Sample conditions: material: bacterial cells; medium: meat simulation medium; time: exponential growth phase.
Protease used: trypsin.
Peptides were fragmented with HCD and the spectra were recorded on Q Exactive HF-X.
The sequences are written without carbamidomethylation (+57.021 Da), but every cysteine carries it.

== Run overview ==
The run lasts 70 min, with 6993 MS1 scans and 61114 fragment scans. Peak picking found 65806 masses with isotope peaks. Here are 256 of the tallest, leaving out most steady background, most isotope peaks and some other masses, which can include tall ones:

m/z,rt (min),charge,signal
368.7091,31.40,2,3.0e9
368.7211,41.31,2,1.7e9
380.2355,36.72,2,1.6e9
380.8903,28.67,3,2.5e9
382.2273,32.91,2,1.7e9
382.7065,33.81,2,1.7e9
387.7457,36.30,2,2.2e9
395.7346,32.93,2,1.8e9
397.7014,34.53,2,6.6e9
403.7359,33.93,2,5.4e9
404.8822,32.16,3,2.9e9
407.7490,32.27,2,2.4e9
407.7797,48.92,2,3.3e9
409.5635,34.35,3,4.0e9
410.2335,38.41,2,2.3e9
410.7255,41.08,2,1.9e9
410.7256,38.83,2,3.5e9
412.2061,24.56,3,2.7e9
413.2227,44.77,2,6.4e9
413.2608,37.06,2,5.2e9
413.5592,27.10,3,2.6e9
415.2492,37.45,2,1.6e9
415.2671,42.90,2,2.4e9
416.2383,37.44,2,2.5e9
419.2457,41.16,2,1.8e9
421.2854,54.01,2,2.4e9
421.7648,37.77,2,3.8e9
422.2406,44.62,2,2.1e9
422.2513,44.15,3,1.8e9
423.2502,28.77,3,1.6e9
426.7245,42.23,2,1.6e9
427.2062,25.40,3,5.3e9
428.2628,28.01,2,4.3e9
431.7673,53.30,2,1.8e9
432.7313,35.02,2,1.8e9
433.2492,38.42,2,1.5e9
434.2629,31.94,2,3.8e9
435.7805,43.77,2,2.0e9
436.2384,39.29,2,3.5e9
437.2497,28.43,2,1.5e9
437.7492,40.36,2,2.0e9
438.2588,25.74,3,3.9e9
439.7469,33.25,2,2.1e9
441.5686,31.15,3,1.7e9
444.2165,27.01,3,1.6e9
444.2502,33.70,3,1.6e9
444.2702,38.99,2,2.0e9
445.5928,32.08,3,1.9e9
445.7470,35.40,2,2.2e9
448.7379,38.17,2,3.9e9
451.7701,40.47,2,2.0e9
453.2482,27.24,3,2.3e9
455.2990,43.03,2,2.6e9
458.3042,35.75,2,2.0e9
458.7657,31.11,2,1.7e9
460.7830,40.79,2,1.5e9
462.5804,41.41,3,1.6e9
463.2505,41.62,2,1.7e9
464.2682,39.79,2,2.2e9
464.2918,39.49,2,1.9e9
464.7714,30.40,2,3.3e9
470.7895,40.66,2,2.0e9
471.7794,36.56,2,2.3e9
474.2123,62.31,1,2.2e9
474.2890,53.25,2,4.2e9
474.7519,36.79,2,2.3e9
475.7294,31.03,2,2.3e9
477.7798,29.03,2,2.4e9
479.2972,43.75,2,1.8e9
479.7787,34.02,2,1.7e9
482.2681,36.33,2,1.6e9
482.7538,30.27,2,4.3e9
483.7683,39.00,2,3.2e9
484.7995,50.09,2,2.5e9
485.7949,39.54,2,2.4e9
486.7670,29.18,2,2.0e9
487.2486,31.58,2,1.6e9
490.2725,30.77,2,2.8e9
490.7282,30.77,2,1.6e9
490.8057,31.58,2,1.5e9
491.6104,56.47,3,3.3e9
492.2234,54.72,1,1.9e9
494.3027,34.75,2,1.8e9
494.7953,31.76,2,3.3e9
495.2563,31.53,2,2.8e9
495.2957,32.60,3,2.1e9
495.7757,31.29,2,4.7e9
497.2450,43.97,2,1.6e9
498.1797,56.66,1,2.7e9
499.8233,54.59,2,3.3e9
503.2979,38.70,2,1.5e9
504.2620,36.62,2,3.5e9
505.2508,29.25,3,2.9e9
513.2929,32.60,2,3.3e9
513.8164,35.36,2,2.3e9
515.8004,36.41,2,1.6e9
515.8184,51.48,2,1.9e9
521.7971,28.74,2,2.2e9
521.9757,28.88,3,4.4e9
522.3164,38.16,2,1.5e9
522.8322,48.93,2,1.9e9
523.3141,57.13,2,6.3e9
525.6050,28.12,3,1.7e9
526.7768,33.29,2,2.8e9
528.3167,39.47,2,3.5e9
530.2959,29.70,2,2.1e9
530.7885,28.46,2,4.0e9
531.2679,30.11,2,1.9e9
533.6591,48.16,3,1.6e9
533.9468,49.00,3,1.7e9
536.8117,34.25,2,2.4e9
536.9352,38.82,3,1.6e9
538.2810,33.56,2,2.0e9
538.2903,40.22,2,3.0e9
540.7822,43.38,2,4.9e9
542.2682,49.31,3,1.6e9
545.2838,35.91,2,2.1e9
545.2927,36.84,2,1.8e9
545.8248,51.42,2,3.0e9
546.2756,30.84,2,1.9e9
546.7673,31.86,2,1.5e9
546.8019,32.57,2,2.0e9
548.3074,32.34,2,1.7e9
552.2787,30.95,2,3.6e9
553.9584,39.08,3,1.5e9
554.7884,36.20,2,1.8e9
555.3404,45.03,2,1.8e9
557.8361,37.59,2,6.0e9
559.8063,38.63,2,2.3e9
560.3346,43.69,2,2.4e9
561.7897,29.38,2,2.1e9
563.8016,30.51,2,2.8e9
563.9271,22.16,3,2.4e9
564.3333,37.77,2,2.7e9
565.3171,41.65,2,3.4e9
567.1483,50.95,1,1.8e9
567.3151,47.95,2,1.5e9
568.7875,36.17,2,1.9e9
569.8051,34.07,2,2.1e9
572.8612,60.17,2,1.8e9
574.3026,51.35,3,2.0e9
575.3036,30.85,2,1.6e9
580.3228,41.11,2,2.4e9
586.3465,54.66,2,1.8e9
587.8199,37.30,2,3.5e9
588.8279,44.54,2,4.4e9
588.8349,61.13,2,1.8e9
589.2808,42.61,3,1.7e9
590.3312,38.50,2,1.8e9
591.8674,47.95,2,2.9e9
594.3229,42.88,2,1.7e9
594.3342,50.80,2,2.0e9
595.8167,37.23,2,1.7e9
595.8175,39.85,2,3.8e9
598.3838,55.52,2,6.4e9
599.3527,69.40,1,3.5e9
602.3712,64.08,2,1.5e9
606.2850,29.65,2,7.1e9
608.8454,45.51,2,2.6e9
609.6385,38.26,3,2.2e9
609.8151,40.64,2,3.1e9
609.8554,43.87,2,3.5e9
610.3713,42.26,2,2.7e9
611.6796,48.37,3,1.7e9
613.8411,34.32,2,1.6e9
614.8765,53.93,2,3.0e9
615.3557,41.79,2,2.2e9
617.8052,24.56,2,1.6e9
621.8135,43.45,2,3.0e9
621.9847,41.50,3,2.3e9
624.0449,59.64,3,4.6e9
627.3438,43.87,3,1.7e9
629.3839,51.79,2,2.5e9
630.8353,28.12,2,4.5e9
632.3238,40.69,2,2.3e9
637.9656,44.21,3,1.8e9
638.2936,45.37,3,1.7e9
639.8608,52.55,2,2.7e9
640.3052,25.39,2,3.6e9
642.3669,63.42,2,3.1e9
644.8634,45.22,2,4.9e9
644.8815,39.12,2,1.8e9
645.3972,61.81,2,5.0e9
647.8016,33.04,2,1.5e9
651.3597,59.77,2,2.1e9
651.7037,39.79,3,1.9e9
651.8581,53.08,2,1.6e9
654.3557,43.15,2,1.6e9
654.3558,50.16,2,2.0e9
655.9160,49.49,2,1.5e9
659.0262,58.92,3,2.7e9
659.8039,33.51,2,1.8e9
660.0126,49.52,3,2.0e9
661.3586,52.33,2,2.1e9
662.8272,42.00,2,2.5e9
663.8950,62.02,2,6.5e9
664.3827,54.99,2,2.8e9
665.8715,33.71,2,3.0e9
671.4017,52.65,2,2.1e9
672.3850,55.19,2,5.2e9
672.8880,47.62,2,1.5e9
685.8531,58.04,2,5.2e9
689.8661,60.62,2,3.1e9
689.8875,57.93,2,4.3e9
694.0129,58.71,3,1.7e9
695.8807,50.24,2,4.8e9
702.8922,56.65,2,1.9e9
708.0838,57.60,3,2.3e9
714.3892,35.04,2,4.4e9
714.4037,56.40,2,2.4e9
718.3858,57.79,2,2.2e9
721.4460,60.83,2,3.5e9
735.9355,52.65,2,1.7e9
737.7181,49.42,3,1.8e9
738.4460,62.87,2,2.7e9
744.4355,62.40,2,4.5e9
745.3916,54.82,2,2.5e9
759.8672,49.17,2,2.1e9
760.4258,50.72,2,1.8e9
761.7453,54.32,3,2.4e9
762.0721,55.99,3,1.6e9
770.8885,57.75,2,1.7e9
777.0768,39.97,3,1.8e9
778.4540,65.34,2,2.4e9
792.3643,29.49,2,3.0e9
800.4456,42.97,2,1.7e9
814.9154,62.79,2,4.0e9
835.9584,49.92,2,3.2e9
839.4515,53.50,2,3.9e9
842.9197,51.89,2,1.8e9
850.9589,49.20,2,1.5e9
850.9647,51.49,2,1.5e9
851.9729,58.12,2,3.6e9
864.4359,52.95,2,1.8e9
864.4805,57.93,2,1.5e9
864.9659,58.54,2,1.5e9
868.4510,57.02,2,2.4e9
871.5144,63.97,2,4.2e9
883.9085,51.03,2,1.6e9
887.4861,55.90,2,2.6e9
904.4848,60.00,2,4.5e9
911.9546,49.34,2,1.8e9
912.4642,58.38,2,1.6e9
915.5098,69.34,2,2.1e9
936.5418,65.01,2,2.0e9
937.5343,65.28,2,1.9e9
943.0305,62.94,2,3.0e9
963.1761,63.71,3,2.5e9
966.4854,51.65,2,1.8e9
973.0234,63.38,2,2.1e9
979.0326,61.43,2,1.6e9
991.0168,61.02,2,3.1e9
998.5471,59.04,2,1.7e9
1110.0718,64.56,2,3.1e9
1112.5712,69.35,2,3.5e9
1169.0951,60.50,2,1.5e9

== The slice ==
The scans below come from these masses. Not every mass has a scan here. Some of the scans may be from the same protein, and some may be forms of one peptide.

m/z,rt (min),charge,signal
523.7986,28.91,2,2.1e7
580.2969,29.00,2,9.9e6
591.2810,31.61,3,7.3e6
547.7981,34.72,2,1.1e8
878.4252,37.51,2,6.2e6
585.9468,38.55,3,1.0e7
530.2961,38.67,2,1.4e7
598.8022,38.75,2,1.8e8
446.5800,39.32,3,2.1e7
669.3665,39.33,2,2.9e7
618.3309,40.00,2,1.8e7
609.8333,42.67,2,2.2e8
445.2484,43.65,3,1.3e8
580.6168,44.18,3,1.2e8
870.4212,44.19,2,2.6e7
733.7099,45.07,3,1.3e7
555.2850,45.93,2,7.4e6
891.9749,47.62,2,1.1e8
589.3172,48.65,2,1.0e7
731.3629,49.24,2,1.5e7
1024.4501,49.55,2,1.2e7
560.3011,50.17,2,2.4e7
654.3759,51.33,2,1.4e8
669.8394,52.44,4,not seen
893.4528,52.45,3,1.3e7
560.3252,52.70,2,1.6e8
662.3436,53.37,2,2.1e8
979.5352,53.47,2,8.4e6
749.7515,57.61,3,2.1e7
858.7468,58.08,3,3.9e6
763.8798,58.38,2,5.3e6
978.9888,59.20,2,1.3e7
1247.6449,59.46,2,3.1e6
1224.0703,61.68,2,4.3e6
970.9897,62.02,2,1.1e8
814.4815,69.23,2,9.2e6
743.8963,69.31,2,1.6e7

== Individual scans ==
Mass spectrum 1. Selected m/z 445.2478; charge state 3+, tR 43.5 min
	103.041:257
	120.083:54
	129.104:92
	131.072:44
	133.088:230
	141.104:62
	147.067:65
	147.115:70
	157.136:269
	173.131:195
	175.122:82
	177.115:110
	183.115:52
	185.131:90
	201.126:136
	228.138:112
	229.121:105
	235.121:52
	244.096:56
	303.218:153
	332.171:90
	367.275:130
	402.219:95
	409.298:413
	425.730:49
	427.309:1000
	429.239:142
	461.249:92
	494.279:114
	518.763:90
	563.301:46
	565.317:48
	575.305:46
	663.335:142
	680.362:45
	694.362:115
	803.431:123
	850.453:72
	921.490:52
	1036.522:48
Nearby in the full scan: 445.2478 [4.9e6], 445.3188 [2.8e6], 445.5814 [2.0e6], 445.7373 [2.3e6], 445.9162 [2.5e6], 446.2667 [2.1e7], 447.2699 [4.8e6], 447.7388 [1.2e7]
Matched peaks: imm(F) (120.083); a2 (157.136); y1 (175.122); b2 (185.131); int(AGV) (228.138); int(DAG) (244.096); y2 (303.218); y7 2+ (425.730); y8 2+ (461.249); y9 2+ (518.763); y4 (565.317); y10 2+ (575.305); y5 (694.362); y7 (850.453); y8 (921.490); y9 (1036.522)
Match: ALIDAGVEFDKR
ID confidence: 99%
Other contenders: none in contention

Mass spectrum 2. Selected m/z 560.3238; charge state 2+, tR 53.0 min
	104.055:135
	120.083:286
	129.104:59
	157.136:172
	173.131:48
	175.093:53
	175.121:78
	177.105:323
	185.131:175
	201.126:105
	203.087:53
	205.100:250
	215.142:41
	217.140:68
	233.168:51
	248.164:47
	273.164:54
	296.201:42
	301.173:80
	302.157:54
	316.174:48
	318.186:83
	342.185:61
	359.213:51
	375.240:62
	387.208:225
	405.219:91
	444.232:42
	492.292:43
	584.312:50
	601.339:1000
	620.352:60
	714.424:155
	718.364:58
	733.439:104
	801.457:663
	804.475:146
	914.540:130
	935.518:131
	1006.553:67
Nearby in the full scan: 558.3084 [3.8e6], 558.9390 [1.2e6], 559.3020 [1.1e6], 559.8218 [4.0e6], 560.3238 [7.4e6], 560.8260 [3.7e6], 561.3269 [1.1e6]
Matched peaks: imm(M) (104.055); y1-H2O (129.104); a2 (157.136); b2 (185.131); y2 (248.164); b3 (316.174); b4 (387.208); int(MALQ) (444.232); y4 (492.292); y5 (620.352); y6 (733.439); y7 (804.475); y8 (935.518); y9 (1006.553)
Match: LAMALQMITK
ID confidence: 99%
Other contenders: none in contention
Further peaks fit a co-eluting peptide: GFISLPEVTR [z=2] - y1 (175.121); b2 (205.100); b3 (318.186); y3 (375.240); b4 (405.219); y5 (601.339); y6 (714.424); y7 (801.457); y8 (914.540)

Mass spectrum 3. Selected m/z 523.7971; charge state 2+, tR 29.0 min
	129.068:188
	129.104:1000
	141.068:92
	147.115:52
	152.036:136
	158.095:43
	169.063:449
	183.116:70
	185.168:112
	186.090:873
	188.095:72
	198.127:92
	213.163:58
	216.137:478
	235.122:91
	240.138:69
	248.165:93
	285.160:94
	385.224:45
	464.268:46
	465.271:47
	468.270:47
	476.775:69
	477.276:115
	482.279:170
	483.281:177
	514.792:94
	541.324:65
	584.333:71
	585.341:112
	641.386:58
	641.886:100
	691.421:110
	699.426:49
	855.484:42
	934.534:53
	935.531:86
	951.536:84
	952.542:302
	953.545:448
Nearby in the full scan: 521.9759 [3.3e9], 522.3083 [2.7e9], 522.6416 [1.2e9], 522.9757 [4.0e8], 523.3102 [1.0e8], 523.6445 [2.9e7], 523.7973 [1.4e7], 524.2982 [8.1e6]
Matched peaks: y1 (147.115); precursor-H2O 2+ (514.792)
Match: EALKSELEK
ID confidence: 55%
Other contenders: something unlisted - 45%

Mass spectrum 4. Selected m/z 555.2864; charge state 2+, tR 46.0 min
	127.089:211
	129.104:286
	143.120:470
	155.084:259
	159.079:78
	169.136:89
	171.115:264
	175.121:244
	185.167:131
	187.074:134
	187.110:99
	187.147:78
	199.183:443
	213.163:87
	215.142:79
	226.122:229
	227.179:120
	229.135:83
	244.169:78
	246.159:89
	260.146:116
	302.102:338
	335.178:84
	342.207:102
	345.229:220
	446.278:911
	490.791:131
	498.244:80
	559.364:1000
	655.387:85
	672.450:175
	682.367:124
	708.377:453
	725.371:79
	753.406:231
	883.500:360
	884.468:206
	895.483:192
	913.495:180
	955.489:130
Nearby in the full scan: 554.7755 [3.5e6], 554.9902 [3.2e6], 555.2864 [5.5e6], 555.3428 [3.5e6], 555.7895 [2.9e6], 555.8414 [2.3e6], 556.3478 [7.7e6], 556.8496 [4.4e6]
Matched peaks: a2 (127.089); y1-H2O (129.104); b2 (155.084); b3 (226.122); y2-H2O (260.146); y3 (335.178); y4 (498.244); y6 (682.367); y7 (753.406); y9 (955.489)
Match: GPAMAALYGMK
ID confidence: 99%
Other contenders: none in contention

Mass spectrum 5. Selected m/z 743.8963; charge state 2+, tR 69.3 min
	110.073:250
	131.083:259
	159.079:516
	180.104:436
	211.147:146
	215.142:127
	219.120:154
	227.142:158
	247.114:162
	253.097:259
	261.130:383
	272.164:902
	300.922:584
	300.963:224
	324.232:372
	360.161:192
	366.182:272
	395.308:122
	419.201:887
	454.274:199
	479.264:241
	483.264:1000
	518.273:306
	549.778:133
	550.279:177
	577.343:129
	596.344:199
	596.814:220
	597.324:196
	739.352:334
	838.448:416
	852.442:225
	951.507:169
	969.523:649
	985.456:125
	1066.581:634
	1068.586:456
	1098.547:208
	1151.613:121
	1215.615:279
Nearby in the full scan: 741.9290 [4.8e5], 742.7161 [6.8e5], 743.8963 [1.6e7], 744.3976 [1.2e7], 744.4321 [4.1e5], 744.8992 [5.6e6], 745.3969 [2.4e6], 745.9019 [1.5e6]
Matched peaks: imm(H) (110.073); a2 (131.083); b2 (159.079); int(M[+15.9949]V-CO) (219.120); int(M[+15.9949]V) (247.114); int(HD) (253.097); int(LM[+15.9949]) (261.130); b3 (272.164); int(VME) (360.161); int(IHD) (366.182); b4 (419.201); b5-CH4SO (454.274); int(LIHD) (479.264); y4 (483.264); b5 (518.273); y5 (596.344); y8-H2O (951.507); y8 (969.523); y9 (1068.586); y10 (1215.615)
Match: SALM[+15.9949]VMELIHDLV
ID confidence: 99%
Other contenders: none in contention

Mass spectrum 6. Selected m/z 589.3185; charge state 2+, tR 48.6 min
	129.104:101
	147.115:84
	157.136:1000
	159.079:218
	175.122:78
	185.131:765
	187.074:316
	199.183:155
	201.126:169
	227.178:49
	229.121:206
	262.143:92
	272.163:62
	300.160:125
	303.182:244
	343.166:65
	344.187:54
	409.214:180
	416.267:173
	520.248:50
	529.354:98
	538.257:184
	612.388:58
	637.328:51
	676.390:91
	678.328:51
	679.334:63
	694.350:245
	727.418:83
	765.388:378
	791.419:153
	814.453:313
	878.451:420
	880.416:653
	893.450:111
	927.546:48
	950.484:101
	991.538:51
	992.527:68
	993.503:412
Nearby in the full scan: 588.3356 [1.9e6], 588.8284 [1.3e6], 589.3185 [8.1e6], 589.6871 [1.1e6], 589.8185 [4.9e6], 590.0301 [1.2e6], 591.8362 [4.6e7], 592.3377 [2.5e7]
Compared with scan 1, the neutral mass is about 156.10 Da lighter. Recurring here: scan 1's b2. Shifted by that mass: that scan's y2 to 147.115 (y1 here), y4 to 409.214 (y3 here), y5 to 538.257 (y4 here), y7 to 694.350 (y6 here), y8 to 765.388 (y7 here).
Matched peaks: y1-H2O (129.104); y1 (147.115); a2 (157.136); int(DA-CO) (159.079); b2 (185.131); int(DA) (187.074); int(LI-CO) (199.183); int(ID-CO) (201.126); int(LI) (227.178); int(ID) (229.121); y2 (262.143); int(IDA) (300.160); int(DAGV) (343.166); y3 (409.214); y4-H2O (520.248); y4 (538.257); y5 (637.328); y6 (694.350); y7 (765.388); y8 (880.416); y9 (993.503)
Match: ALIDAGVEFDK
ID confidence: 99%
Other contenders: none in contention

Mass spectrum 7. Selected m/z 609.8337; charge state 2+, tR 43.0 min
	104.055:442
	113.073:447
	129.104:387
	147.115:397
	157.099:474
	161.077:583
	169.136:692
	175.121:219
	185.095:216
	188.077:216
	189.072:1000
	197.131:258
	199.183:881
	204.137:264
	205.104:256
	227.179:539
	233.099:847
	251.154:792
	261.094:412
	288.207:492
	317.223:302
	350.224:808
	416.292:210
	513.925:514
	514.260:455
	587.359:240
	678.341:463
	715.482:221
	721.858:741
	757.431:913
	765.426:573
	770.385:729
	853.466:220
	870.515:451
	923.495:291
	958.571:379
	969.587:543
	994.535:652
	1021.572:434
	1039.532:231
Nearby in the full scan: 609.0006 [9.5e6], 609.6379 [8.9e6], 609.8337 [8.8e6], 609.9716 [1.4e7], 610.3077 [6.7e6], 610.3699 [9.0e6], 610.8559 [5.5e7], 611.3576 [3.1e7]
Matched peaks: imm(M) (104.055); y1-H2O (129.104); y1 (147.115); y2 (204.137); a2 (233.099); b2 (261.094); y3 (317.223); y4 (416.292); y7 (715.482); y9 (958.571)
Match: MENETVVVLGK
ID confidence: 99%
Other contenders: none in contention

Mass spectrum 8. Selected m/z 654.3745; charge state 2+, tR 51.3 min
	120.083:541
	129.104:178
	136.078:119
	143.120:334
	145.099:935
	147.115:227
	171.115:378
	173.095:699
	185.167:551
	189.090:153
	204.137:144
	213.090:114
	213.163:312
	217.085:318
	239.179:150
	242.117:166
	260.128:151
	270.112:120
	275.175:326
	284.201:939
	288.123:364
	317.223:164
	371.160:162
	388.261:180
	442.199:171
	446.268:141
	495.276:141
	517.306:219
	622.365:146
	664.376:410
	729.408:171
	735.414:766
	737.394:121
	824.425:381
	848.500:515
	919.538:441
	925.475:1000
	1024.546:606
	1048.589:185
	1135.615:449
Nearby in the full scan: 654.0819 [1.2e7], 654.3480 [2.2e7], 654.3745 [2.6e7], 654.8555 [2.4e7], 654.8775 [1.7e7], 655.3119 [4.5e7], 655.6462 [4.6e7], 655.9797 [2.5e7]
Matched peaks: imm(F) (120.083); y1-H2O (129.104); a2 (143.120); y1 (147.115); b2 (171.115); y2 (204.137); y3 (275.175); b3 (284.201); y4 (388.261); y6 (622.365); y7 (737.394); y8 (824.425); y9 (925.475); y10 (1024.546)
Match: GLIVTSDSFIAGK
ID confidence: 99%
Other contenders: none in contention
Further peaks fit a co-eluting peptide: TASEALAFAEAVK [z=2] - b2 (173.095); b3 (260.128); y3 (317.223); y4 (446.268); y5 (517.306); y6 (664.376); y7 (735.414); y8 (848.500); y9 (919.538); y10 (1048.589); y11 (1135.615)

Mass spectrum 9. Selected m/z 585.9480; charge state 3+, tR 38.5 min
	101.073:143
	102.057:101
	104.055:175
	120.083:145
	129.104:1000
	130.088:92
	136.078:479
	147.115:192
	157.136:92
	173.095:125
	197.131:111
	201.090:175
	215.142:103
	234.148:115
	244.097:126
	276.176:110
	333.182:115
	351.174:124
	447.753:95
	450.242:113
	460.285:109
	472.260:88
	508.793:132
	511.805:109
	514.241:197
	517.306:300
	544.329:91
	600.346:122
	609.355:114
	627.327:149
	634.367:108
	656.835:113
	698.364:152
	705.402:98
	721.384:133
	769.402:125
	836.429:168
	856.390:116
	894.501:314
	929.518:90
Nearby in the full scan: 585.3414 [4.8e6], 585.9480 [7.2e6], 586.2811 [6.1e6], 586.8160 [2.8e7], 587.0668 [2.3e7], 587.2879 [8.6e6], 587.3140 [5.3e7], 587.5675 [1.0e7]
Matched peaks: imm(Q) (101.073); imm(M) (104.055); y1-H2O (129.104); y1-NH3 (130.088); imm(Y) (136.078); y1 (147.115); y3 (351.174); y4-CH4SO (450.242); y4 (514.241); y5 (627.327); y6-CH4SO (634.367); y6 (698.364); y7-CH4SO (705.402); y7 (769.402); b9 (856.390)
Match: GSQDDKGPAMAALYGM[+15.9949]K
ID confidence: 90%
Other contenders: none in contention

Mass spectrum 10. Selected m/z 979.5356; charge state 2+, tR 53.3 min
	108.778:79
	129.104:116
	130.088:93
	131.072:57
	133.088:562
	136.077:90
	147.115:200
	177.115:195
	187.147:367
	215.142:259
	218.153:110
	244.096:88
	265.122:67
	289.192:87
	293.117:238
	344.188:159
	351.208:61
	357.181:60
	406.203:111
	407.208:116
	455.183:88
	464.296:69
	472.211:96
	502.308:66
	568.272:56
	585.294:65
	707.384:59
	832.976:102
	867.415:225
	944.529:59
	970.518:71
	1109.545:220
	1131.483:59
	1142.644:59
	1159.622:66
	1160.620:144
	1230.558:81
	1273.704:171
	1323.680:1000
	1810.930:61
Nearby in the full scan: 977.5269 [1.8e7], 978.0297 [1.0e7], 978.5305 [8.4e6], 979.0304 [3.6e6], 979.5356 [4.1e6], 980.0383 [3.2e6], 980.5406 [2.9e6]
Matched peaks: y1-H2O (129.104); y1-NH3 (130.088); y1 (147.115); b2 (244.096); b3 (357.181); b4-NH3 (455.183); b4 (472.211); y5 (502.308); b5-NH3 (568.272); b5 (585.294); y11 (944.529); precursor-NH3 2+ (970.518); b19 (1810.930)
Match: QDIDLVIN[+0.9840]TGSAGGIGQGLK via the M+1 peak
ID confidence: 90%
Other contenders: none in contention

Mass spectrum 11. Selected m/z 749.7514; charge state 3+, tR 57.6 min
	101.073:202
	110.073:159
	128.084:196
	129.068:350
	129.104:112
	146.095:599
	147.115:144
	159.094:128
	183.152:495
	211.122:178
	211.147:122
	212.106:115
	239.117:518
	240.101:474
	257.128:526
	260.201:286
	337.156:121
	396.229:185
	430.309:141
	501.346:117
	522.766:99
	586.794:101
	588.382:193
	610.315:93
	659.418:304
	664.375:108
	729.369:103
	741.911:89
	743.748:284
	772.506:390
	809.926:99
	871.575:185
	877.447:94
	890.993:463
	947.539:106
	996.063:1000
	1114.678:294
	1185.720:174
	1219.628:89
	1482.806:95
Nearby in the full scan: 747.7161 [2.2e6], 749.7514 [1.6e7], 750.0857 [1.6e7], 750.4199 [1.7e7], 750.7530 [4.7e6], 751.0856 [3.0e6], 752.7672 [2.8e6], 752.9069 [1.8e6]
Matched peaks: a1 (101.073); imm(H) (110.073); int(AG) (129.068); y1-H2O (129.104); y1 (147.115); imm(W) (159.094); int(PI-CO) (183.152); int(PI) (211.147); b2-H2O (239.117); b2-NH3 (240.101); b2 (257.128); y2 (260.201); b3-NH3 (337.156); int(QPIG) (396.229); y4 (430.309); y5 (501.346); b9-H2O 2+ (522.766); b11-H2O 2+ (586.794); y6 (588.382); y7 (659.418); y19 3+ (664.375); b13-H2O 2+ (729.369); y14 2+ (741.911); precursor-H2O 3+ (743.748); y8 (772.506); y9 (871.575); y17 2+ (890.993); y18 2+ (947.539); y19 2+ (996.063); y11 (1114.678); y12 (1185.720); y14 (1482.806)
Match: QQPIGQICHAGWVLASAGILK
ID confidence: 99%
Other contenders: none in contention

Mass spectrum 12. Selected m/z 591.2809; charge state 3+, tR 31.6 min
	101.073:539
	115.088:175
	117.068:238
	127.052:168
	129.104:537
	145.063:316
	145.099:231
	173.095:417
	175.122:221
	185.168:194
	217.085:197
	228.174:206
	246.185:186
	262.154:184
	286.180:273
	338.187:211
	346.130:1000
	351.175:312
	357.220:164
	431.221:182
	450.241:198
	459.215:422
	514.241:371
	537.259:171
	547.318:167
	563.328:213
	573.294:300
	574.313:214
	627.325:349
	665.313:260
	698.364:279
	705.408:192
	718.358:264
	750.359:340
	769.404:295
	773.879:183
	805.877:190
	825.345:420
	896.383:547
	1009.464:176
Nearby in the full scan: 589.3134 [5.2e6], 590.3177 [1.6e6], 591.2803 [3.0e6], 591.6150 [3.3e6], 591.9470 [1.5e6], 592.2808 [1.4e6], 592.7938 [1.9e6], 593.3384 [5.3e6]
Compared with scan 9, the neutral mass is about 16.00 Da heavier. The peaks in common include scan 9's y3, y4, y5, y6 and y7.
Matched peaks: imm(Q) (101.073); a2 (117.068); b2-H2O (127.052); y1-H2O (129.104); b2 (145.063); y3 (351.175); y4-CH4SO (450.241); y4 (514.241); y5-CH4SO (563.328); y5 (627.325); y6 (698.364); y7-CH4SO (705.408); y14-CH4SO 2+ (718.358); y14 2+ (750.359); y7 (769.404); y15-NH3 2+ (805.877)
Match: GSQDDKGPAM[+15.9949]AALYGM[+15.9949]K
ID confidence: 90%
Other contenders: none in contention
Further peaks fit a co-eluting peptide: TALACSVCGSR [z=2] - b2 (173.095); y1 (175.122); y2 (262.154); b3 (286.180); b4 (357.220); y6 (665.313); y7 (825.345); y8 (896.383); y9 (1009.464)

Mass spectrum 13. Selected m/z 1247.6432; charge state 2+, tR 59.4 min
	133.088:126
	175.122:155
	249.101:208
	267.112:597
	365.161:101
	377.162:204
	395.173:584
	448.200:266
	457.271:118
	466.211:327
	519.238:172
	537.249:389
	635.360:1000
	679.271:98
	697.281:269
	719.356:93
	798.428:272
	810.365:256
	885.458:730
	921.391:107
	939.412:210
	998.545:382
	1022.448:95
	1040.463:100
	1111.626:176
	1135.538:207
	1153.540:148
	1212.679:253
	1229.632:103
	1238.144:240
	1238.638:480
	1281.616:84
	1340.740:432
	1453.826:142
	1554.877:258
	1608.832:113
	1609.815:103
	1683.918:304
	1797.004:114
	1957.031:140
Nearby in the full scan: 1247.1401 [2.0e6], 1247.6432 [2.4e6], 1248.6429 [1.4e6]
Matched peaks: y1 (175.122); b2-H2O (249.101); b2 (267.112); b3-H2O (377.162); b3 (395.173); b4-H2O (448.200); int(IETI) (457.271); b4 (466.211); b5-H2O (519.238); b5 (537.249); y5 (635.360); b6-H2O (679.271); b6 (697.281); y6 (798.428); b7 (810.365); y7 (885.458); b8 (939.412); y8 (998.545); b9-H2O (1022.448); b9 (1040.463); y9 (1111.626); b10-H2O (1135.538); b10 (1153.540); y10 (1212.679); precursor-H2O 2+ (1238.144); precursor-NH3 2+ (1238.638); b11 (1281.616); y11 (1340.740); y12 (1453.826); y13 (1554.877); b14 (1608.832); y14 (1683.918); y15 (1797.004); y16 (1957.031)
Match: EHQAACIETIQTLISYPSYLR via the M+1 peak
ID confidence: 99%
Other contenders: none in contention

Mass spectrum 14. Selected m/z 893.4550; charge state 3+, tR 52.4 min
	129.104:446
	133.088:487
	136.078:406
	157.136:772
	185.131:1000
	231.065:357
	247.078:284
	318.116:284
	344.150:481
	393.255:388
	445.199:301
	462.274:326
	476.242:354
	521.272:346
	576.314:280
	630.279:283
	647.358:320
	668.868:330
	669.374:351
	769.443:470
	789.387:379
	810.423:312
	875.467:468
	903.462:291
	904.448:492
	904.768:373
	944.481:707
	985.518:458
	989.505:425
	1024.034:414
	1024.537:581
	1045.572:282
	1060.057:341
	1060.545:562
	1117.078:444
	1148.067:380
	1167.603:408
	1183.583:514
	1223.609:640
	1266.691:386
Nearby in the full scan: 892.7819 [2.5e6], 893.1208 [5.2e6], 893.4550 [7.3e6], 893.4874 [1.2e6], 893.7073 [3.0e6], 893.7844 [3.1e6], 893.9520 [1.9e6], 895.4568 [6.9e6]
Matched peaks: b2 (231.065); b3 (344.150); b4 (445.199); y4 (462.274); y11-H2O 2+ (576.314); b6 (630.279); y7 (769.443); y15 2+ (810.423); y16 2+ (903.462); y9 (985.518); y19 2+ (1024.034); y19 2+ isotope (1024.537); y12 (1266.691)
Match: DDLTNAGAIWHDTPAITDGHIISSR via the M+2 peak
ID confidence: 85%
Other contenders: something unlisted - 15%

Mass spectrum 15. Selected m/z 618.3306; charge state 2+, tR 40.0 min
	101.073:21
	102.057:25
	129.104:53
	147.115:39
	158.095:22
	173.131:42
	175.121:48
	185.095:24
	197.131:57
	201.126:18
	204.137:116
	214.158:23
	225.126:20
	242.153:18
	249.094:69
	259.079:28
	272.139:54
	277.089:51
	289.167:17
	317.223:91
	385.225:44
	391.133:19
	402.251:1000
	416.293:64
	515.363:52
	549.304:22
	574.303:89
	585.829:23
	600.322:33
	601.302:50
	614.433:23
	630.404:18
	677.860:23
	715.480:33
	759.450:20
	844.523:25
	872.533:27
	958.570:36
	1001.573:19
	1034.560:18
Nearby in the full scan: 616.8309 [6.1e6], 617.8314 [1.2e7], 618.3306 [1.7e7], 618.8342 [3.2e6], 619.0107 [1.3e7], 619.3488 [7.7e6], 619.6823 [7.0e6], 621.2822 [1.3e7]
Matched peaks: imm(E) (102.057); y1-H2O (129.104); y1 (147.115); y2 (204.137); a2 (249.094); b2-H2O (259.079); b2 (277.089); y3 (317.223); b3 (391.133); y4 (416.293); y5 (515.363); precursor-CH4SO 2+ (585.829); y6 (614.433); y7 (715.480); y8 (844.523); y9 (958.570)
Match: M[+15.9949]ENETVVVLGK via the M+1 peak
ID confidence: 99%
Other contenders: none in contention

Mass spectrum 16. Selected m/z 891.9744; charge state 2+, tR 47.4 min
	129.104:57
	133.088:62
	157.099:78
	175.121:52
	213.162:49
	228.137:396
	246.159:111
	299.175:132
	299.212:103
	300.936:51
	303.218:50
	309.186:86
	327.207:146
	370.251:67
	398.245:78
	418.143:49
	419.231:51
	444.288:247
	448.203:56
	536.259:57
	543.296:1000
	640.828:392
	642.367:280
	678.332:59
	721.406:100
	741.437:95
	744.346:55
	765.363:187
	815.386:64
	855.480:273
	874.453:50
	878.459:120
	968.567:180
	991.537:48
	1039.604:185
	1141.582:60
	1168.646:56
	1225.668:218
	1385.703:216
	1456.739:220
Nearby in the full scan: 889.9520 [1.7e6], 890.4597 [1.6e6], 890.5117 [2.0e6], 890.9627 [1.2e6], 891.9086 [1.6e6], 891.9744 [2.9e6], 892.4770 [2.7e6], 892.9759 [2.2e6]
Matched peaks: y1 (175.121); int(LN) (228.137); y2 (246.159); int(ALN) (299.175); int(LNV) (327.207); int(ALNV) (398.245); y5 (543.296); y6 (642.367); y7 (741.437); b8 (744.346); b9 (815.386); y8 (855.480); y9 (968.567); y10 (1039.604); b12 (1141.582)
Match: GIAVACGDALNVVPAEAR
ID confidence: 90%
Other contenders: none in contention

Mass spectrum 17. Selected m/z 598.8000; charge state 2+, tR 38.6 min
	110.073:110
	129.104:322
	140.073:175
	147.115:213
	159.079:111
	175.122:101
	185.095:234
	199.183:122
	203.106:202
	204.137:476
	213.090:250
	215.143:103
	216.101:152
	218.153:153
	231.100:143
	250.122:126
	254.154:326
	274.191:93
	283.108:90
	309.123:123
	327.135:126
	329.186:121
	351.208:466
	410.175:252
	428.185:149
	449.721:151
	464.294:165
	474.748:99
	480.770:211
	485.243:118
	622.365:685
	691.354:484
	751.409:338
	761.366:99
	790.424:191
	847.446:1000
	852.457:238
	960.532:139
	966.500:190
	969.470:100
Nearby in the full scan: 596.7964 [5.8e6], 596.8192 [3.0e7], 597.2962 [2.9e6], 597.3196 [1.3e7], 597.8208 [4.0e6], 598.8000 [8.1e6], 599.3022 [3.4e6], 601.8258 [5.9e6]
Matched peaks: y1-H2O (129.104); y1 (147.115); int(GT) (159.079); a2 (203.106); y2 (204.137); b2-H2O (213.090); int(TL) (215.143); int(TN) (216.101); b2 (231.100); b3-H2O (327.135); y3 (351.208); b4-H2O (428.185); y4 (464.294); y9-H2O 2+ (474.748); y6 (622.365); y7 (751.409); y8 (852.457); y9 (966.500)
Match: ETNTEGTLFGK
ID confidence: 99%
Other contenders: none in contention

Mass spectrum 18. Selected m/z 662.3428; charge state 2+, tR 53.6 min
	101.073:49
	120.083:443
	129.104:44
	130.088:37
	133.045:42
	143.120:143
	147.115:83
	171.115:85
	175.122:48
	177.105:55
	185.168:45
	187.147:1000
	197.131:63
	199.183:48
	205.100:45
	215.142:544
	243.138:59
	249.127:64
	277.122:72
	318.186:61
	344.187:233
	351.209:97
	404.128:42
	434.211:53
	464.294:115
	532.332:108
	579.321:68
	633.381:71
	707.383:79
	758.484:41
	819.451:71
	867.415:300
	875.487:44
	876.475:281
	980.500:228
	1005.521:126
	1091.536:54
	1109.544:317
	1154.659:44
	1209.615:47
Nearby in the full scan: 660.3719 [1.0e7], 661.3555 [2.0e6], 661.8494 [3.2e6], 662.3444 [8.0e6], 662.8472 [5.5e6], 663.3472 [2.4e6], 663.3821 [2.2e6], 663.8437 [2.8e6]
Matched peaks: imm(Q) (101.073); imm(F) (120.083); y1-H2O (129.104); y1-NH3 (130.088); imm(C(cam)) (133.045); int(LG-CO) (143.120); y1 (147.115); int(LG) (171.115); int(GF-CO) (177.105); a2 (187.147); b2-H2O (197.131); int(GF) (205.100); b2 (215.142); int(LE) (243.138); int(LGF) (318.186); b3 (344.187); y3 (351.209); int(CQD) (404.128); y7 2+ (434.211); y4 (464.294); y5 (579.321); y6 (707.383); y7 (867.415); y8 (980.500); y9-H2O (1091.536); y9 (1109.544)
Match: TLEICQDLGFK
ID confidence: 99%
Other contenders: none in contention

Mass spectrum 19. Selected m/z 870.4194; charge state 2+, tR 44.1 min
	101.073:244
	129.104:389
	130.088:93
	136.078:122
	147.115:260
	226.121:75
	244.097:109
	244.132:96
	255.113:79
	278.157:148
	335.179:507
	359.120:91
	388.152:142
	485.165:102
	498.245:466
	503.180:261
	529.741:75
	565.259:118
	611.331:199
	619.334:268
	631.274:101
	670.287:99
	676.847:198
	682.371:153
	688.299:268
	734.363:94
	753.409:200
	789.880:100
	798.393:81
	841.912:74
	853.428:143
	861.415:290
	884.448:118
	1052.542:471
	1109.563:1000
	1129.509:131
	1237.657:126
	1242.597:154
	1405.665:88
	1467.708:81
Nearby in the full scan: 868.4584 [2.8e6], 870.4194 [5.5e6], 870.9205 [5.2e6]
Relative to scan 9, this peptide measures about 16.00 Da lighter. Shared peaks include scan 9's y1. Shifted by that mass: scan 9's y3 to 335.179, y4 to 498.245, y5 to 611.331, y6 to 682.371, y7 to 753.409.
Matched peaks: imm(Q) (101.073); y1-H2O (129.104); y1-NH3 (130.088); imm(Y) (136.078); y1 (147.115); int(GPA) (226.121); int(QD) (244.097); int(DK) (244.132); b3-H2O (255.113); y2 (278.157); y3 (335.179); b4 (388.152); b5-H2O (485.165); y4 (498.245); b5 (503.180); b11 2+ (529.741); b12 2+ (565.259); y5 (611.331); y12 2+ (619.334); b6 (631.274); b7-H2O (670.287); y13 2+ (676.847); y6 (682.371); b7 (688.299); y14 2+ (734.363); y7 (753.409); y15-NH3 2+ (789.880); y15 2+ (798.393); y16 2+ (841.912); precursor-H2O 2+ (861.415); y8 (884.448); y10 (1052.542); y11 (1109.563); b12 (1129.509); y12 (1237.657); b13 (1242.597); b14 (1405.665); y14 (1467.708)
Match: GSQDDKGPAMAALYGMK
ID confidence: 99%
Other contenders: none in contention

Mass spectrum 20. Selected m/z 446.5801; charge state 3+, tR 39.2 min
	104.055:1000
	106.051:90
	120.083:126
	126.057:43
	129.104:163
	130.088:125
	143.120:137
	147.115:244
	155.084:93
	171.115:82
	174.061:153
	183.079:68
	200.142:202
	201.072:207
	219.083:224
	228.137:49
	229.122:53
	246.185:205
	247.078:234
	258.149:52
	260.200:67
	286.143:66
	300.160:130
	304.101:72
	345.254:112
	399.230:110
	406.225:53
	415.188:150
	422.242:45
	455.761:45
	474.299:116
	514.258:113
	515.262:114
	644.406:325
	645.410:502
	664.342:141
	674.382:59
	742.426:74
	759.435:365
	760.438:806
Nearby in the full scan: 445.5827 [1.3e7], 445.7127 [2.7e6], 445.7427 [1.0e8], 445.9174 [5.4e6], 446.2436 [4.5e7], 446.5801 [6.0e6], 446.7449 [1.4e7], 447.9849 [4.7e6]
Matched peaks: y1-H2O (129.104); y1-NH3 (130.088); y1 (147.115); b2-H2O (183.079); y2-H2O (258.149); y7 2+ (406.225); y8 2+ (455.761); y6 (674.382)
Match: EAGGIVHLVGEEK
ID confidence: 90%
Other contenders: none in contention
Further peaks fit a co-eluting peptide: MDGIEVVK [z=2] - y2 (246.185); b2 (247.078); b3 (304.101); y3 (345.254); y4 (474.299); y6 (644.406); y7 (759.435)

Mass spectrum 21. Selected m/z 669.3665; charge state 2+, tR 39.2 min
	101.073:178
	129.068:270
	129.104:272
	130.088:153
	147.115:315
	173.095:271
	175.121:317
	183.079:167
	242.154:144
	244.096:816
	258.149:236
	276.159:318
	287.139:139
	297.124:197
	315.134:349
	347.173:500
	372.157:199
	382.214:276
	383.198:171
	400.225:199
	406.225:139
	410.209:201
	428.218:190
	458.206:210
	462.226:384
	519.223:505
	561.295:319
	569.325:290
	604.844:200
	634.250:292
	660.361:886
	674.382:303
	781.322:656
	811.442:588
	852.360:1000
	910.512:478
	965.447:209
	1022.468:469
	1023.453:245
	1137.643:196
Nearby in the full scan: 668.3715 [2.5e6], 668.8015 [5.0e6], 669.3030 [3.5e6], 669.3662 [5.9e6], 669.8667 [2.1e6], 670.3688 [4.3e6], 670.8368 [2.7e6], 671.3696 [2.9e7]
The same neutral mass as scan 20, at another charge and at about the same time. Recurring here: that scan's y1, y6 and y7 2+.
Matched peaks: int(AG-CO) (101.073); int(AG) (129.068); y1-H2O (129.104); y1-NH3 (130.088); y1 (147.115); a2 (173.095); b2-H2O (183.079); y2-H2O (258.149); y2 (276.159); a4 (287.139); b4-H2O (297.124); b4 (315.134); a5 (400.225); y7 2+ (406.225); b5-H2O (410.209); b5 (428.218); y4 (462.226); y5 (561.295); y11 2+ (569.325); y12 2+ (604.844); precursor-H2O 2+ (660.361); y6 (674.382); y7 (811.442); y8 (910.512); y11 (1137.643)
Match: EAGGIVHLVGEEK
ID confidence: 99%
Other contenders: none in contention

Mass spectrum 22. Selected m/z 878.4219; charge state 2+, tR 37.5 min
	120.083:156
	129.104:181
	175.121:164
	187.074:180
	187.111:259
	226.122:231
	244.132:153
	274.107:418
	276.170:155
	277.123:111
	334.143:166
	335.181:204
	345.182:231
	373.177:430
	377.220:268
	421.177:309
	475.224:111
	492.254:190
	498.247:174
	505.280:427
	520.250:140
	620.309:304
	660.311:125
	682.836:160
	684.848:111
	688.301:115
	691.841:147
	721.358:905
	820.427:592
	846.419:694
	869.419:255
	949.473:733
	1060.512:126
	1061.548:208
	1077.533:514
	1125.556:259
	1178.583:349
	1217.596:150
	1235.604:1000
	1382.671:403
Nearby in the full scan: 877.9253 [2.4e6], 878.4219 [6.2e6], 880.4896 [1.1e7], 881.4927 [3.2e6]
Matched peaks: imm(F) (120.083); y1 (175.121); int(GE) (187.074); b2 (187.111); b3-H2O (226.122); b3 (244.132); int(SGE) (274.107); y2 (276.170); int(EF) (277.123); int(GEF) (334.143); a4 (345.182); b4 (373.177); y3 (377.220); int(SGEF) (421.177); a5 (492.254); y4 (505.280); b5 (520.250); y5 (620.309); b7-H2O (660.311); y12-H2O 2+ (682.836); y12 2+ (691.841); y6 (721.358); y7 (820.427); precursor-NH3 2+ (869.419); y8 (949.473); y9-NH3 (1060.512); y9 (1077.533); y10 (1178.583); y11-H2O (1217.596); y11 (1235.604); y12 (1382.671)
Match: VSGEFGTQEVTDQTTR via the M+1 peak
ID confidence: 90%
Other contenders: none in contention

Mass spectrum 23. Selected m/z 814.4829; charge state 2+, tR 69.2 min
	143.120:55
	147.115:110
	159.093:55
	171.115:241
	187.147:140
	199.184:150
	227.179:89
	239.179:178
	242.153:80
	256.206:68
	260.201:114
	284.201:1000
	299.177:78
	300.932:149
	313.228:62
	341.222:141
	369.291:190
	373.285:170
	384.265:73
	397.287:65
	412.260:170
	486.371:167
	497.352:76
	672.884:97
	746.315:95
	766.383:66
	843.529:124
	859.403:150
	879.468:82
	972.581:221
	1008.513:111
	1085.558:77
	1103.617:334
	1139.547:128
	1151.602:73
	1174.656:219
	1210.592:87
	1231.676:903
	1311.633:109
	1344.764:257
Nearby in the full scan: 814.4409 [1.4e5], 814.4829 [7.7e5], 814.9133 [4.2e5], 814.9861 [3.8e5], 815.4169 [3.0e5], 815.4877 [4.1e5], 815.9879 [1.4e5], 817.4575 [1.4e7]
Matched peaks: a2 (143.120); y1 (147.115); b2 (171.115); int(II-CO) (199.184); int(II) (227.179); int(IGA) (242.153); a3 (256.206); y2 (260.201); b3 (284.201); int(GIIG) (341.222); a4 (369.291); y3 (373.285); b4 (397.287); y4 (486.371); y12 2+ (672.884); y7 (843.529); y8 (972.581); y9 (1103.617); y10 (1174.656); y11 (1231.676); y12 (1344.764)
Match: IGIIGAMEEEVILLK
ID confidence: 99%
Other contenders: none in contention
Further peaks fit a co-eluting peptide: FGITAMEITDEVFR [z=2] - y6 (766.383); y7 (879.468); y8 (1008.513); y10 (1210.592)

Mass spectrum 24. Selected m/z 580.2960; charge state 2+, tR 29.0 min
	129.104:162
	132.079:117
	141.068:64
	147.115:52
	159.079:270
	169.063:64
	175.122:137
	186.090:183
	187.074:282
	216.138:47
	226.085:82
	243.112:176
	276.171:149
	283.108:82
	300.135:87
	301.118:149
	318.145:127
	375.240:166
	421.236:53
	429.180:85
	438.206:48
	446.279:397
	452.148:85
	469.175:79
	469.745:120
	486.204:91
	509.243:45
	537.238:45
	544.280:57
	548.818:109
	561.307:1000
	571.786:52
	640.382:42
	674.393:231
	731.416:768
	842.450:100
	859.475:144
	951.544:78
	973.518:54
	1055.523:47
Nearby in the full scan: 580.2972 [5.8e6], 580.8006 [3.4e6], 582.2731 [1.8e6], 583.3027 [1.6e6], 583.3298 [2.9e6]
Matched peaks: a2 (159.079); b2-H2O (169.063); y1 (175.122); int(AN) (186.090); b2 (187.074); int(NQ) (243.112); y2 (276.171); b3-H2O (283.108); int(NQG) (300.135); b3 (301.118); y3 (375.240); y8-H2O 2+ (421.236); b4 (429.180); y4 (446.279); b5-NH3 (469.175); b5 (486.204); y5-NH3 (544.280); y5 (561.307); precursor-NH3 2+ (571.786); y6 (674.393); y7 (731.416); y8-NH3 (842.450); y8 (859.475); y9 (973.518)
Match: DANQGIN[+0.9840]AVTR
ID confidence: 99%
Other contenders: none in contention

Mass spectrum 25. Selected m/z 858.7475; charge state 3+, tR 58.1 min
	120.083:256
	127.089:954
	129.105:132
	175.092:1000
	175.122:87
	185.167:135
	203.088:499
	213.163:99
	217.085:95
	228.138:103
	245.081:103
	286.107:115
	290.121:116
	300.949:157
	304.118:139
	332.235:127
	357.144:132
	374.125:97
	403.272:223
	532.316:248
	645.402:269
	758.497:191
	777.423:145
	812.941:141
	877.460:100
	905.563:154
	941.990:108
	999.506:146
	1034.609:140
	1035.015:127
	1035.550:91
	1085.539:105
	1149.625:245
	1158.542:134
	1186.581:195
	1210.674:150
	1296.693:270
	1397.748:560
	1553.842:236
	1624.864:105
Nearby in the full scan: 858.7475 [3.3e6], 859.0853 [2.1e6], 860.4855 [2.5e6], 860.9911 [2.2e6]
Matched peaks: imm(F) (120.083); y1-H2O (129.105); a2 (175.092); b2 (203.088); int(DT) (217.085); int(AGV) (228.138); int(DE) (245.081); int(SDT-H2O) (286.107); b3 (290.121); int(SDT) (304.118); y3 (332.235); int(DEE) (374.125); y4 (403.272); y5 (532.316); y6 (645.402); y7 (758.497); y14 2+ (777.423); y15 2+ (812.941); y16 2+ (877.460); y8 (905.563); y17 2+ (941.990); y18 2+ (999.506); y9 (1034.609); y19 2+ (1035.015); y20 2+ (1085.539); y10 (1149.625); y22 2+ (1186.581); y11 (1296.693); y12 (1397.748); y14 (1553.842); y15 (1624.864)
Match: AMSDTADEEAGVTFDEFIIEAGKK
ID confidence: 99%
Other contenders: none in contention

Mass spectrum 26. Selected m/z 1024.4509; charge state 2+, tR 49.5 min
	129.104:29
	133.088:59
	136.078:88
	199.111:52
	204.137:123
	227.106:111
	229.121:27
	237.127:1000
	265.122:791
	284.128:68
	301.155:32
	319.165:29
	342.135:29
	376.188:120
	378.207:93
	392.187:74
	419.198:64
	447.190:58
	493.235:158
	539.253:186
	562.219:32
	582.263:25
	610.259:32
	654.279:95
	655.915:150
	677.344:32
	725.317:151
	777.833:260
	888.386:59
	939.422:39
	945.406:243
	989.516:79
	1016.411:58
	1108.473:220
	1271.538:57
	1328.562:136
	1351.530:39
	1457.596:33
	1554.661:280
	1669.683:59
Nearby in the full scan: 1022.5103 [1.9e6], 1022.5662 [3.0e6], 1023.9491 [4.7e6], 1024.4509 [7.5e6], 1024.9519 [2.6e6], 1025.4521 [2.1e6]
Matched peaks: y1-H2O (129.104); imm(Y) (136.078); int(PE-CO) (199.111); y2 (204.137); int(PE) (227.106); int(LD) (229.121); a2 (237.127); b2 (265.122); int(PEG) (284.128); y3-H2O (301.155); y3 (319.165); int(DPE) (342.135); y4 (376.188); b3 (378.207); int(YLD) (392.187); b4 (493.235); y5 (539.253); int(PEGYY) (610.259); y6 (654.279); y7 (725.317); y14 2+ (777.833); y8 (888.386); b8 (939.422); y9 (945.406); y10 (1108.473); y11 (1271.538); y12 (1328.562); y13 (1457.596); y14 (1554.661); y15 (1669.683)
Match: TYLDPEGYYGYADYGDGK via the M+1 peak
ID confidence: 99%
Other contenders: none in contention

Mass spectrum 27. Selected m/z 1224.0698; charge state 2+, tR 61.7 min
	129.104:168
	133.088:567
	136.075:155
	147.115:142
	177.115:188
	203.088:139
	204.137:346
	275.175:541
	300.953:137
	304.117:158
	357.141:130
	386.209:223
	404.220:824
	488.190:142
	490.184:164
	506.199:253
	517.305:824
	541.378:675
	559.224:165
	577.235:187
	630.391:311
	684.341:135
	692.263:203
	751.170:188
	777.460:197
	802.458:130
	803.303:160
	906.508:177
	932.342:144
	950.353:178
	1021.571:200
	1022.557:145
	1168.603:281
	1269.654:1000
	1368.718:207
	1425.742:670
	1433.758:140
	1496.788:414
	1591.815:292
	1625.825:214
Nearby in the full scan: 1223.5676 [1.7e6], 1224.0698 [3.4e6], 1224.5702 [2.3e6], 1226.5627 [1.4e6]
Matched peaks: y1-H2O (129.104); y1 (147.115); b2 (203.088); y2 (204.137); y3 (275.175); int(SDT) (304.117); y4-H2O (386.209); y4 (404.220); b5-H2O (488.190); b5 (506.199); y5 (517.305); b6-H2O (559.224); b6 (577.235); y6 (630.391); b7 (692.263); y7 (777.460); b8-H2O (803.303); y8 (906.508); b9-H2O (932.342); b9 (950.353); y10 (1168.603); y11 (1269.654); y12 (1368.718); y13 (1425.742); y14 (1496.788); y15 (1625.825)
Match: AMSDTADEEAGVTFDEFIIEAGK via the M+1 peak
ID confidence: 99%
Other contenders: none in contention

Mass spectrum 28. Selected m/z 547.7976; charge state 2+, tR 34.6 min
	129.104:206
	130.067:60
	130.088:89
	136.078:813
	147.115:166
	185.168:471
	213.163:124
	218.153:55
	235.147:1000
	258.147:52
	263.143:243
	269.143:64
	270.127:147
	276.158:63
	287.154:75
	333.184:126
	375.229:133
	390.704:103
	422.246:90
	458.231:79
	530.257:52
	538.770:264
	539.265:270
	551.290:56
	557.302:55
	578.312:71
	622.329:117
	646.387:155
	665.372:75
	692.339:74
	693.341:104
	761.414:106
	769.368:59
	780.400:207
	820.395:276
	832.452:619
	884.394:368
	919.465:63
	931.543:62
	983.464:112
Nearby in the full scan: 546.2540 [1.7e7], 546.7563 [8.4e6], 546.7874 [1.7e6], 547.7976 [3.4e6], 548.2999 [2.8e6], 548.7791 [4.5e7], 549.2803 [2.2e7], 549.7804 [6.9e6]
Matched peaks: y1-H2O (129.104); y1-NH3 (130.088); imm(Y) (136.078); y1 (147.115); a2 (235.147); y2-H2O (258.147); b2 (263.143); y2 (276.158); y3 (375.229); y6 (646.387); y7 (761.414); y8 (832.452)
Match: YVADTGIVEK
ID confidence: 99%
Other contenders: none in contention
Further peaks fit a co-eluting peptide: IVDM[+15.9949]AEGFAK [z=2] - b2 (213.163); y2 (218.153); y4 (422.246); y5 (551.290); y6 (622.329); y7 (769.368); y8 (884.394); y9 (983.464)

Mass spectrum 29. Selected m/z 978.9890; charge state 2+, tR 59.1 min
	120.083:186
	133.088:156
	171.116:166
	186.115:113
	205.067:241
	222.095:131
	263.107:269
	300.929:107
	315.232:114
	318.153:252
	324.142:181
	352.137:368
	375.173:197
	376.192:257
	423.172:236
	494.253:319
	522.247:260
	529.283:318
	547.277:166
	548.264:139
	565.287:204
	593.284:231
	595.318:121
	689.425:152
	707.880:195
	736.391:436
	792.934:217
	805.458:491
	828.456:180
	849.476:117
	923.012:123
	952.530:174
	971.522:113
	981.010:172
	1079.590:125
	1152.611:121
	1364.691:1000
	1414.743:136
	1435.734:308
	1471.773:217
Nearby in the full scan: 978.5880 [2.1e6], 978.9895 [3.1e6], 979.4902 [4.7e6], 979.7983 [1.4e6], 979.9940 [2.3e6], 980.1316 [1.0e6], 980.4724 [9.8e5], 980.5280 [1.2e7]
Matched peaks: imm(F) (120.083); b2 (171.116); int(M[+15.9949]G) (205.067); b3 (318.153); int(M[+15.9949]GF) (352.137); b4 (375.173); a5 (494.253); b5 (522.247); b6-CH4SO (529.283); a6 (565.287); b6 (593.284); y5 (595.318); y7 (805.458); y8 (952.530); y10 (1152.611); y12 (1364.691); y13 (1435.734)
Match: AVM[+15.9949]GFAPDAEFPLTFAEK
ID confidence: 99%
Other contenders: none in contention

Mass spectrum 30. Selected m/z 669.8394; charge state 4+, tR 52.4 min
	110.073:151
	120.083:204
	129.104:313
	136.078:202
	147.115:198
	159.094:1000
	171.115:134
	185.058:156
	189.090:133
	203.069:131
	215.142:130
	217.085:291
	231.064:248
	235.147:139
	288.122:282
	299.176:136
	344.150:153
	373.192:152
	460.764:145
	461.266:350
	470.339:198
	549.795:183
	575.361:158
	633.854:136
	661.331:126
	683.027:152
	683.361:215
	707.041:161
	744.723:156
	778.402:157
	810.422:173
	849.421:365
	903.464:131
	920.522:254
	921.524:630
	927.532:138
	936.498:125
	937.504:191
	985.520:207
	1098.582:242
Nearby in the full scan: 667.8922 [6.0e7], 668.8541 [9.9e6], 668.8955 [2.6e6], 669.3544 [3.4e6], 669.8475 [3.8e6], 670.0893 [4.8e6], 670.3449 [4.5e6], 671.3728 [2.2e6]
Matched peaks: imm(H) (110.073); imm(W) (159.094); a2 (203.069); b2 (231.064); b3 (344.150); y5 (575.361); y12 2+ (633.854); y19 3+ (683.027); y19 3+ isotope (683.361); y21 3+ (744.723); y22 3+ (778.402); y15 2+ (810.422); y16 2+ (903.464); y9 (985.520)
Match: DDLTNAGAIWHDTPAITDGHIISSR
ID confidence: 90%
Other contenders: none in contention

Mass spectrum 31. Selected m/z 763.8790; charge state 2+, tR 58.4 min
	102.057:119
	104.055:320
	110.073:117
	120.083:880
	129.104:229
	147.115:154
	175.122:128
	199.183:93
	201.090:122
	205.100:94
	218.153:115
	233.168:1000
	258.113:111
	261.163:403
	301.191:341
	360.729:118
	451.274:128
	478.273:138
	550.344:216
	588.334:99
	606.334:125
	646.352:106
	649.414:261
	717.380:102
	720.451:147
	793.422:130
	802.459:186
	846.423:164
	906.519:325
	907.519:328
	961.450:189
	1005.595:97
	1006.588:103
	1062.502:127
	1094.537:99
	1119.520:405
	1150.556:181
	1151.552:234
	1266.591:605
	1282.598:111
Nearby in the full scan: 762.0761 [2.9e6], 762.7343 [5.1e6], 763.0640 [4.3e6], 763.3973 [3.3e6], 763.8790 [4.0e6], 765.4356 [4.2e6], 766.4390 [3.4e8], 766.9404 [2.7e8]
Matched peaks: imm(E) (102.057); imm(F) (120.083); y1 (175.122); int(FG) (205.100); a2 (233.168); b2 (261.163); y4 (588.334); y5 (717.380); y6 (846.423); y7 (961.450); y8 (1062.502); y9 (1119.520); y10 (1266.591)
Match: FIFGTDEENLWR
ID confidence: 99%
Other contenders: none in contention
Further peaks fit a co-eluting peptide: HSLIVVAEGVMGGNEFADELAK [z=3] - y1 (147.115); y2 (218.153); b4 (451.274); b5 (550.344); y6 (646.352); b6 (649.414); b7 (720.451); y7 (793.422); b9 (906.519); y11 (1150.556)

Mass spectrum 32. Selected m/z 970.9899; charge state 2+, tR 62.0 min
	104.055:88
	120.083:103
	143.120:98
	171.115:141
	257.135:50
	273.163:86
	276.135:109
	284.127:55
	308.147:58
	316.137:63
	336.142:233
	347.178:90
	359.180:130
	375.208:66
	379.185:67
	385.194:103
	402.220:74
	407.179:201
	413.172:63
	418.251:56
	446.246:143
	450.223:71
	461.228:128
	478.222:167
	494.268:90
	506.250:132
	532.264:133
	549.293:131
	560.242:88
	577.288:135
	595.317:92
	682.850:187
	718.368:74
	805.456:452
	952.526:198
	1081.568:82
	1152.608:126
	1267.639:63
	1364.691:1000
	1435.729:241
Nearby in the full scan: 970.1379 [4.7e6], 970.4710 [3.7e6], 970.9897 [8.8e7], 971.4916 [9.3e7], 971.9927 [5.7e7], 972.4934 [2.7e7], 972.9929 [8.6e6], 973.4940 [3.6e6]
Relative to scan 29, this peptide measures about 16.00 Da lighter. Recurring here: that scan's b2, y5, y7, y8, y10, y12 and y13. Shifted by that mass: that scan's b4 to 359.180, b5 to 506.250, b6 to 577.288.
Matched peaks: imm(M) (104.055); imm(F) (120.083); a2 (143.120); b2 (171.115); int(GFA) (276.135); int(APD) (284.127); int(MGF) (336.142); b4 (359.180); int(MGFA) (407.179); int(PDAE) (413.172); y4 (494.268); b5 (506.250); a6 (549.293); int(PDAEF) (560.242); b6 (577.288); y5 (595.317); y12 2+ (682.850); y13 2+ (718.368); y7 (805.456); y8 (952.526); y9 (1081.568); y10 (1152.608); y11 (1267.639); y12 (1364.691); y13 (1435.729)
Match: AVMGFAPDAEFPLTFAEK
ID confidence: 99%
Other contenders: none in contention

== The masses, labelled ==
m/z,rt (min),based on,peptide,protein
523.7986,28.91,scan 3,EALKSELEK (uncertain),"Dipeptidase (A0A7Z8G4U7), if the peptide is right"
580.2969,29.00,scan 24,DANQGIN[+0.9840]AVTR,Dipeptidase (A0A7Z8G4U7)
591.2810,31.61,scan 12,GSQDDKGPAM[+15.9949]AALYGM[+15.9949]K,Dipeptidase (A0A7Z8G4U7)
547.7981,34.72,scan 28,YVADTGIVEK,mtnN
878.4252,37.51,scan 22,VSGEFGTQEVTDQTTR via the M+1 peak,-
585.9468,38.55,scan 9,GSQDDKGPAMAALYGM[+15.9949]K,Dipeptidase (A0A7Z8G4U7)
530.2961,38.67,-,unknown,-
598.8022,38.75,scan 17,ETNTEGTLFGK,Dipeptidase (A0A7Z8G4U7)
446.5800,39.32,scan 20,EAGGIVHLVGEEK,Type 1 glutamine amidotransferase (A0AAW8R8W0)
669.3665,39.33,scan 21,EAGGIVHLVGEEK,Type 1 glutamine amidotransferase (A0AAW8R8W0)
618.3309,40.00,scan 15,M[+15.9949]ENETVVVLGK via the M+1 peak,Dipeptidase (A0A7Z8G4U7)
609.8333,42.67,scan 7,MENETVVVLGK,Dipeptidase (A0A7Z8G4U7)
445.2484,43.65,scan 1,ALIDAGVEFDKR,Dipeptidase (A0A7Z8G4U7)
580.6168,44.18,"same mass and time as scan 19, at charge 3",GSQDDKGPAMAALYGMK,Dipeptidase (A0A7Z8G4U7)
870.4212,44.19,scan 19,GSQDDKGPAMAALYGMK,Dipeptidase (A0A7Z8G4U7)
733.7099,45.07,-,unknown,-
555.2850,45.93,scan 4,GPAMAALYGMK,Dipeptidase (A0A7Z8G4U7)
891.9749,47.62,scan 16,GIAVACGDALNVVPAEAR,a variant or close relative of Dipeptidase (A0A7Z8G4U7)
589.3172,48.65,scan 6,ALIDAGVEFDK,Dipeptidase (A0A7Z8G4U7)
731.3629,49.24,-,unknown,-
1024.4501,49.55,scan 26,TYLDPEGYYGYADYGDGK via the M+1 peak,Dipeptidase (A0A7Z8G4U7)
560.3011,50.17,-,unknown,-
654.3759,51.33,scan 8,GLIVTSDSFIAGK,mtnN
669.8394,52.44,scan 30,DDLTNAGAIWHDTPAITDGHIISSR,a variant or close relative of Type 1 glutamine amidotransferase (A0AAW8R8W0)
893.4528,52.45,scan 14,DDLTNAGAIWHDTPAITDGHIISSR via the M+2 peak,a variant or close relative of Type 1 glutamine amidotransferase (A0AAW8R8W0)
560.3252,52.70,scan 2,LAMALQMITK,Dipeptidase (A0A7Z8G4U7)
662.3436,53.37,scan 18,TLEICQDLGFK,Dipeptidase (A0A7Z8G4U7)
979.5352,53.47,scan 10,QDIDLVIN[+0.9840]TGSAGGIGQGLK via the M+1 peak,mtnN
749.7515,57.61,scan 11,QQPIGQICHAGWVLASAGILK,Type 1 glutamine amidotransferase (A0AAW8R8W0)
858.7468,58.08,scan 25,AMSDTADEEAGVTFDEFIIEAGKK,mtnN
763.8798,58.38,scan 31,FIFGTDEENLWR,Dipeptidase (A0A7Z8G4U7)
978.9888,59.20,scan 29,AVM[+15.9949]GFAPDAEFPLTFAEK,Dipeptidase (A0A7Z8G4U7)
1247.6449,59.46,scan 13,EHQAACIETIQTLISYPSYLR via the M+1 peak,Dipeptidase (A0A7Z8G4U7)
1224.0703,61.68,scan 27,AMSDTADEEAGVTFDEFIIEAGK via the M+1 peak,mtnN
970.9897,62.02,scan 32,AVMGFAPDAEFPLTFAEK,Dipeptidase (A0A7Z8G4U7)
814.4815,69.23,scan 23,IGIIGAMEEEVILLK,mtnN
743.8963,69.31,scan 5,SALM[+15.9949]VMELIHDLV,mtnN

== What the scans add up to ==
- Scans 1, 2, 4, 6, 7, 9, 12, 13, 15, 16, 17, 18, 19, 24, 26, 29, 31 and 32: 14 peptides of Dipeptidase (CKN69_10985, A0A7Z8G4U7) or of its close relatives. Scan 3 may belong here too.
- Scans 5, 8, 10, 23, 25, 27 and 28: 7 peptides of 5'-methylthioadenosine/S-adenosylhomocysteine nucleosidase (mtnN, A0A2R8A188). These scans cover residues 3-17, 66-85, 119-128, 143-155 and 194-230 of its 230 residues.
- Scans 11, 14, 20, 21 and 30: 3 peptides of Type 1 glutamine amidotransferase (MX635_05215, A0AAW8R8W0) or of its close relatives.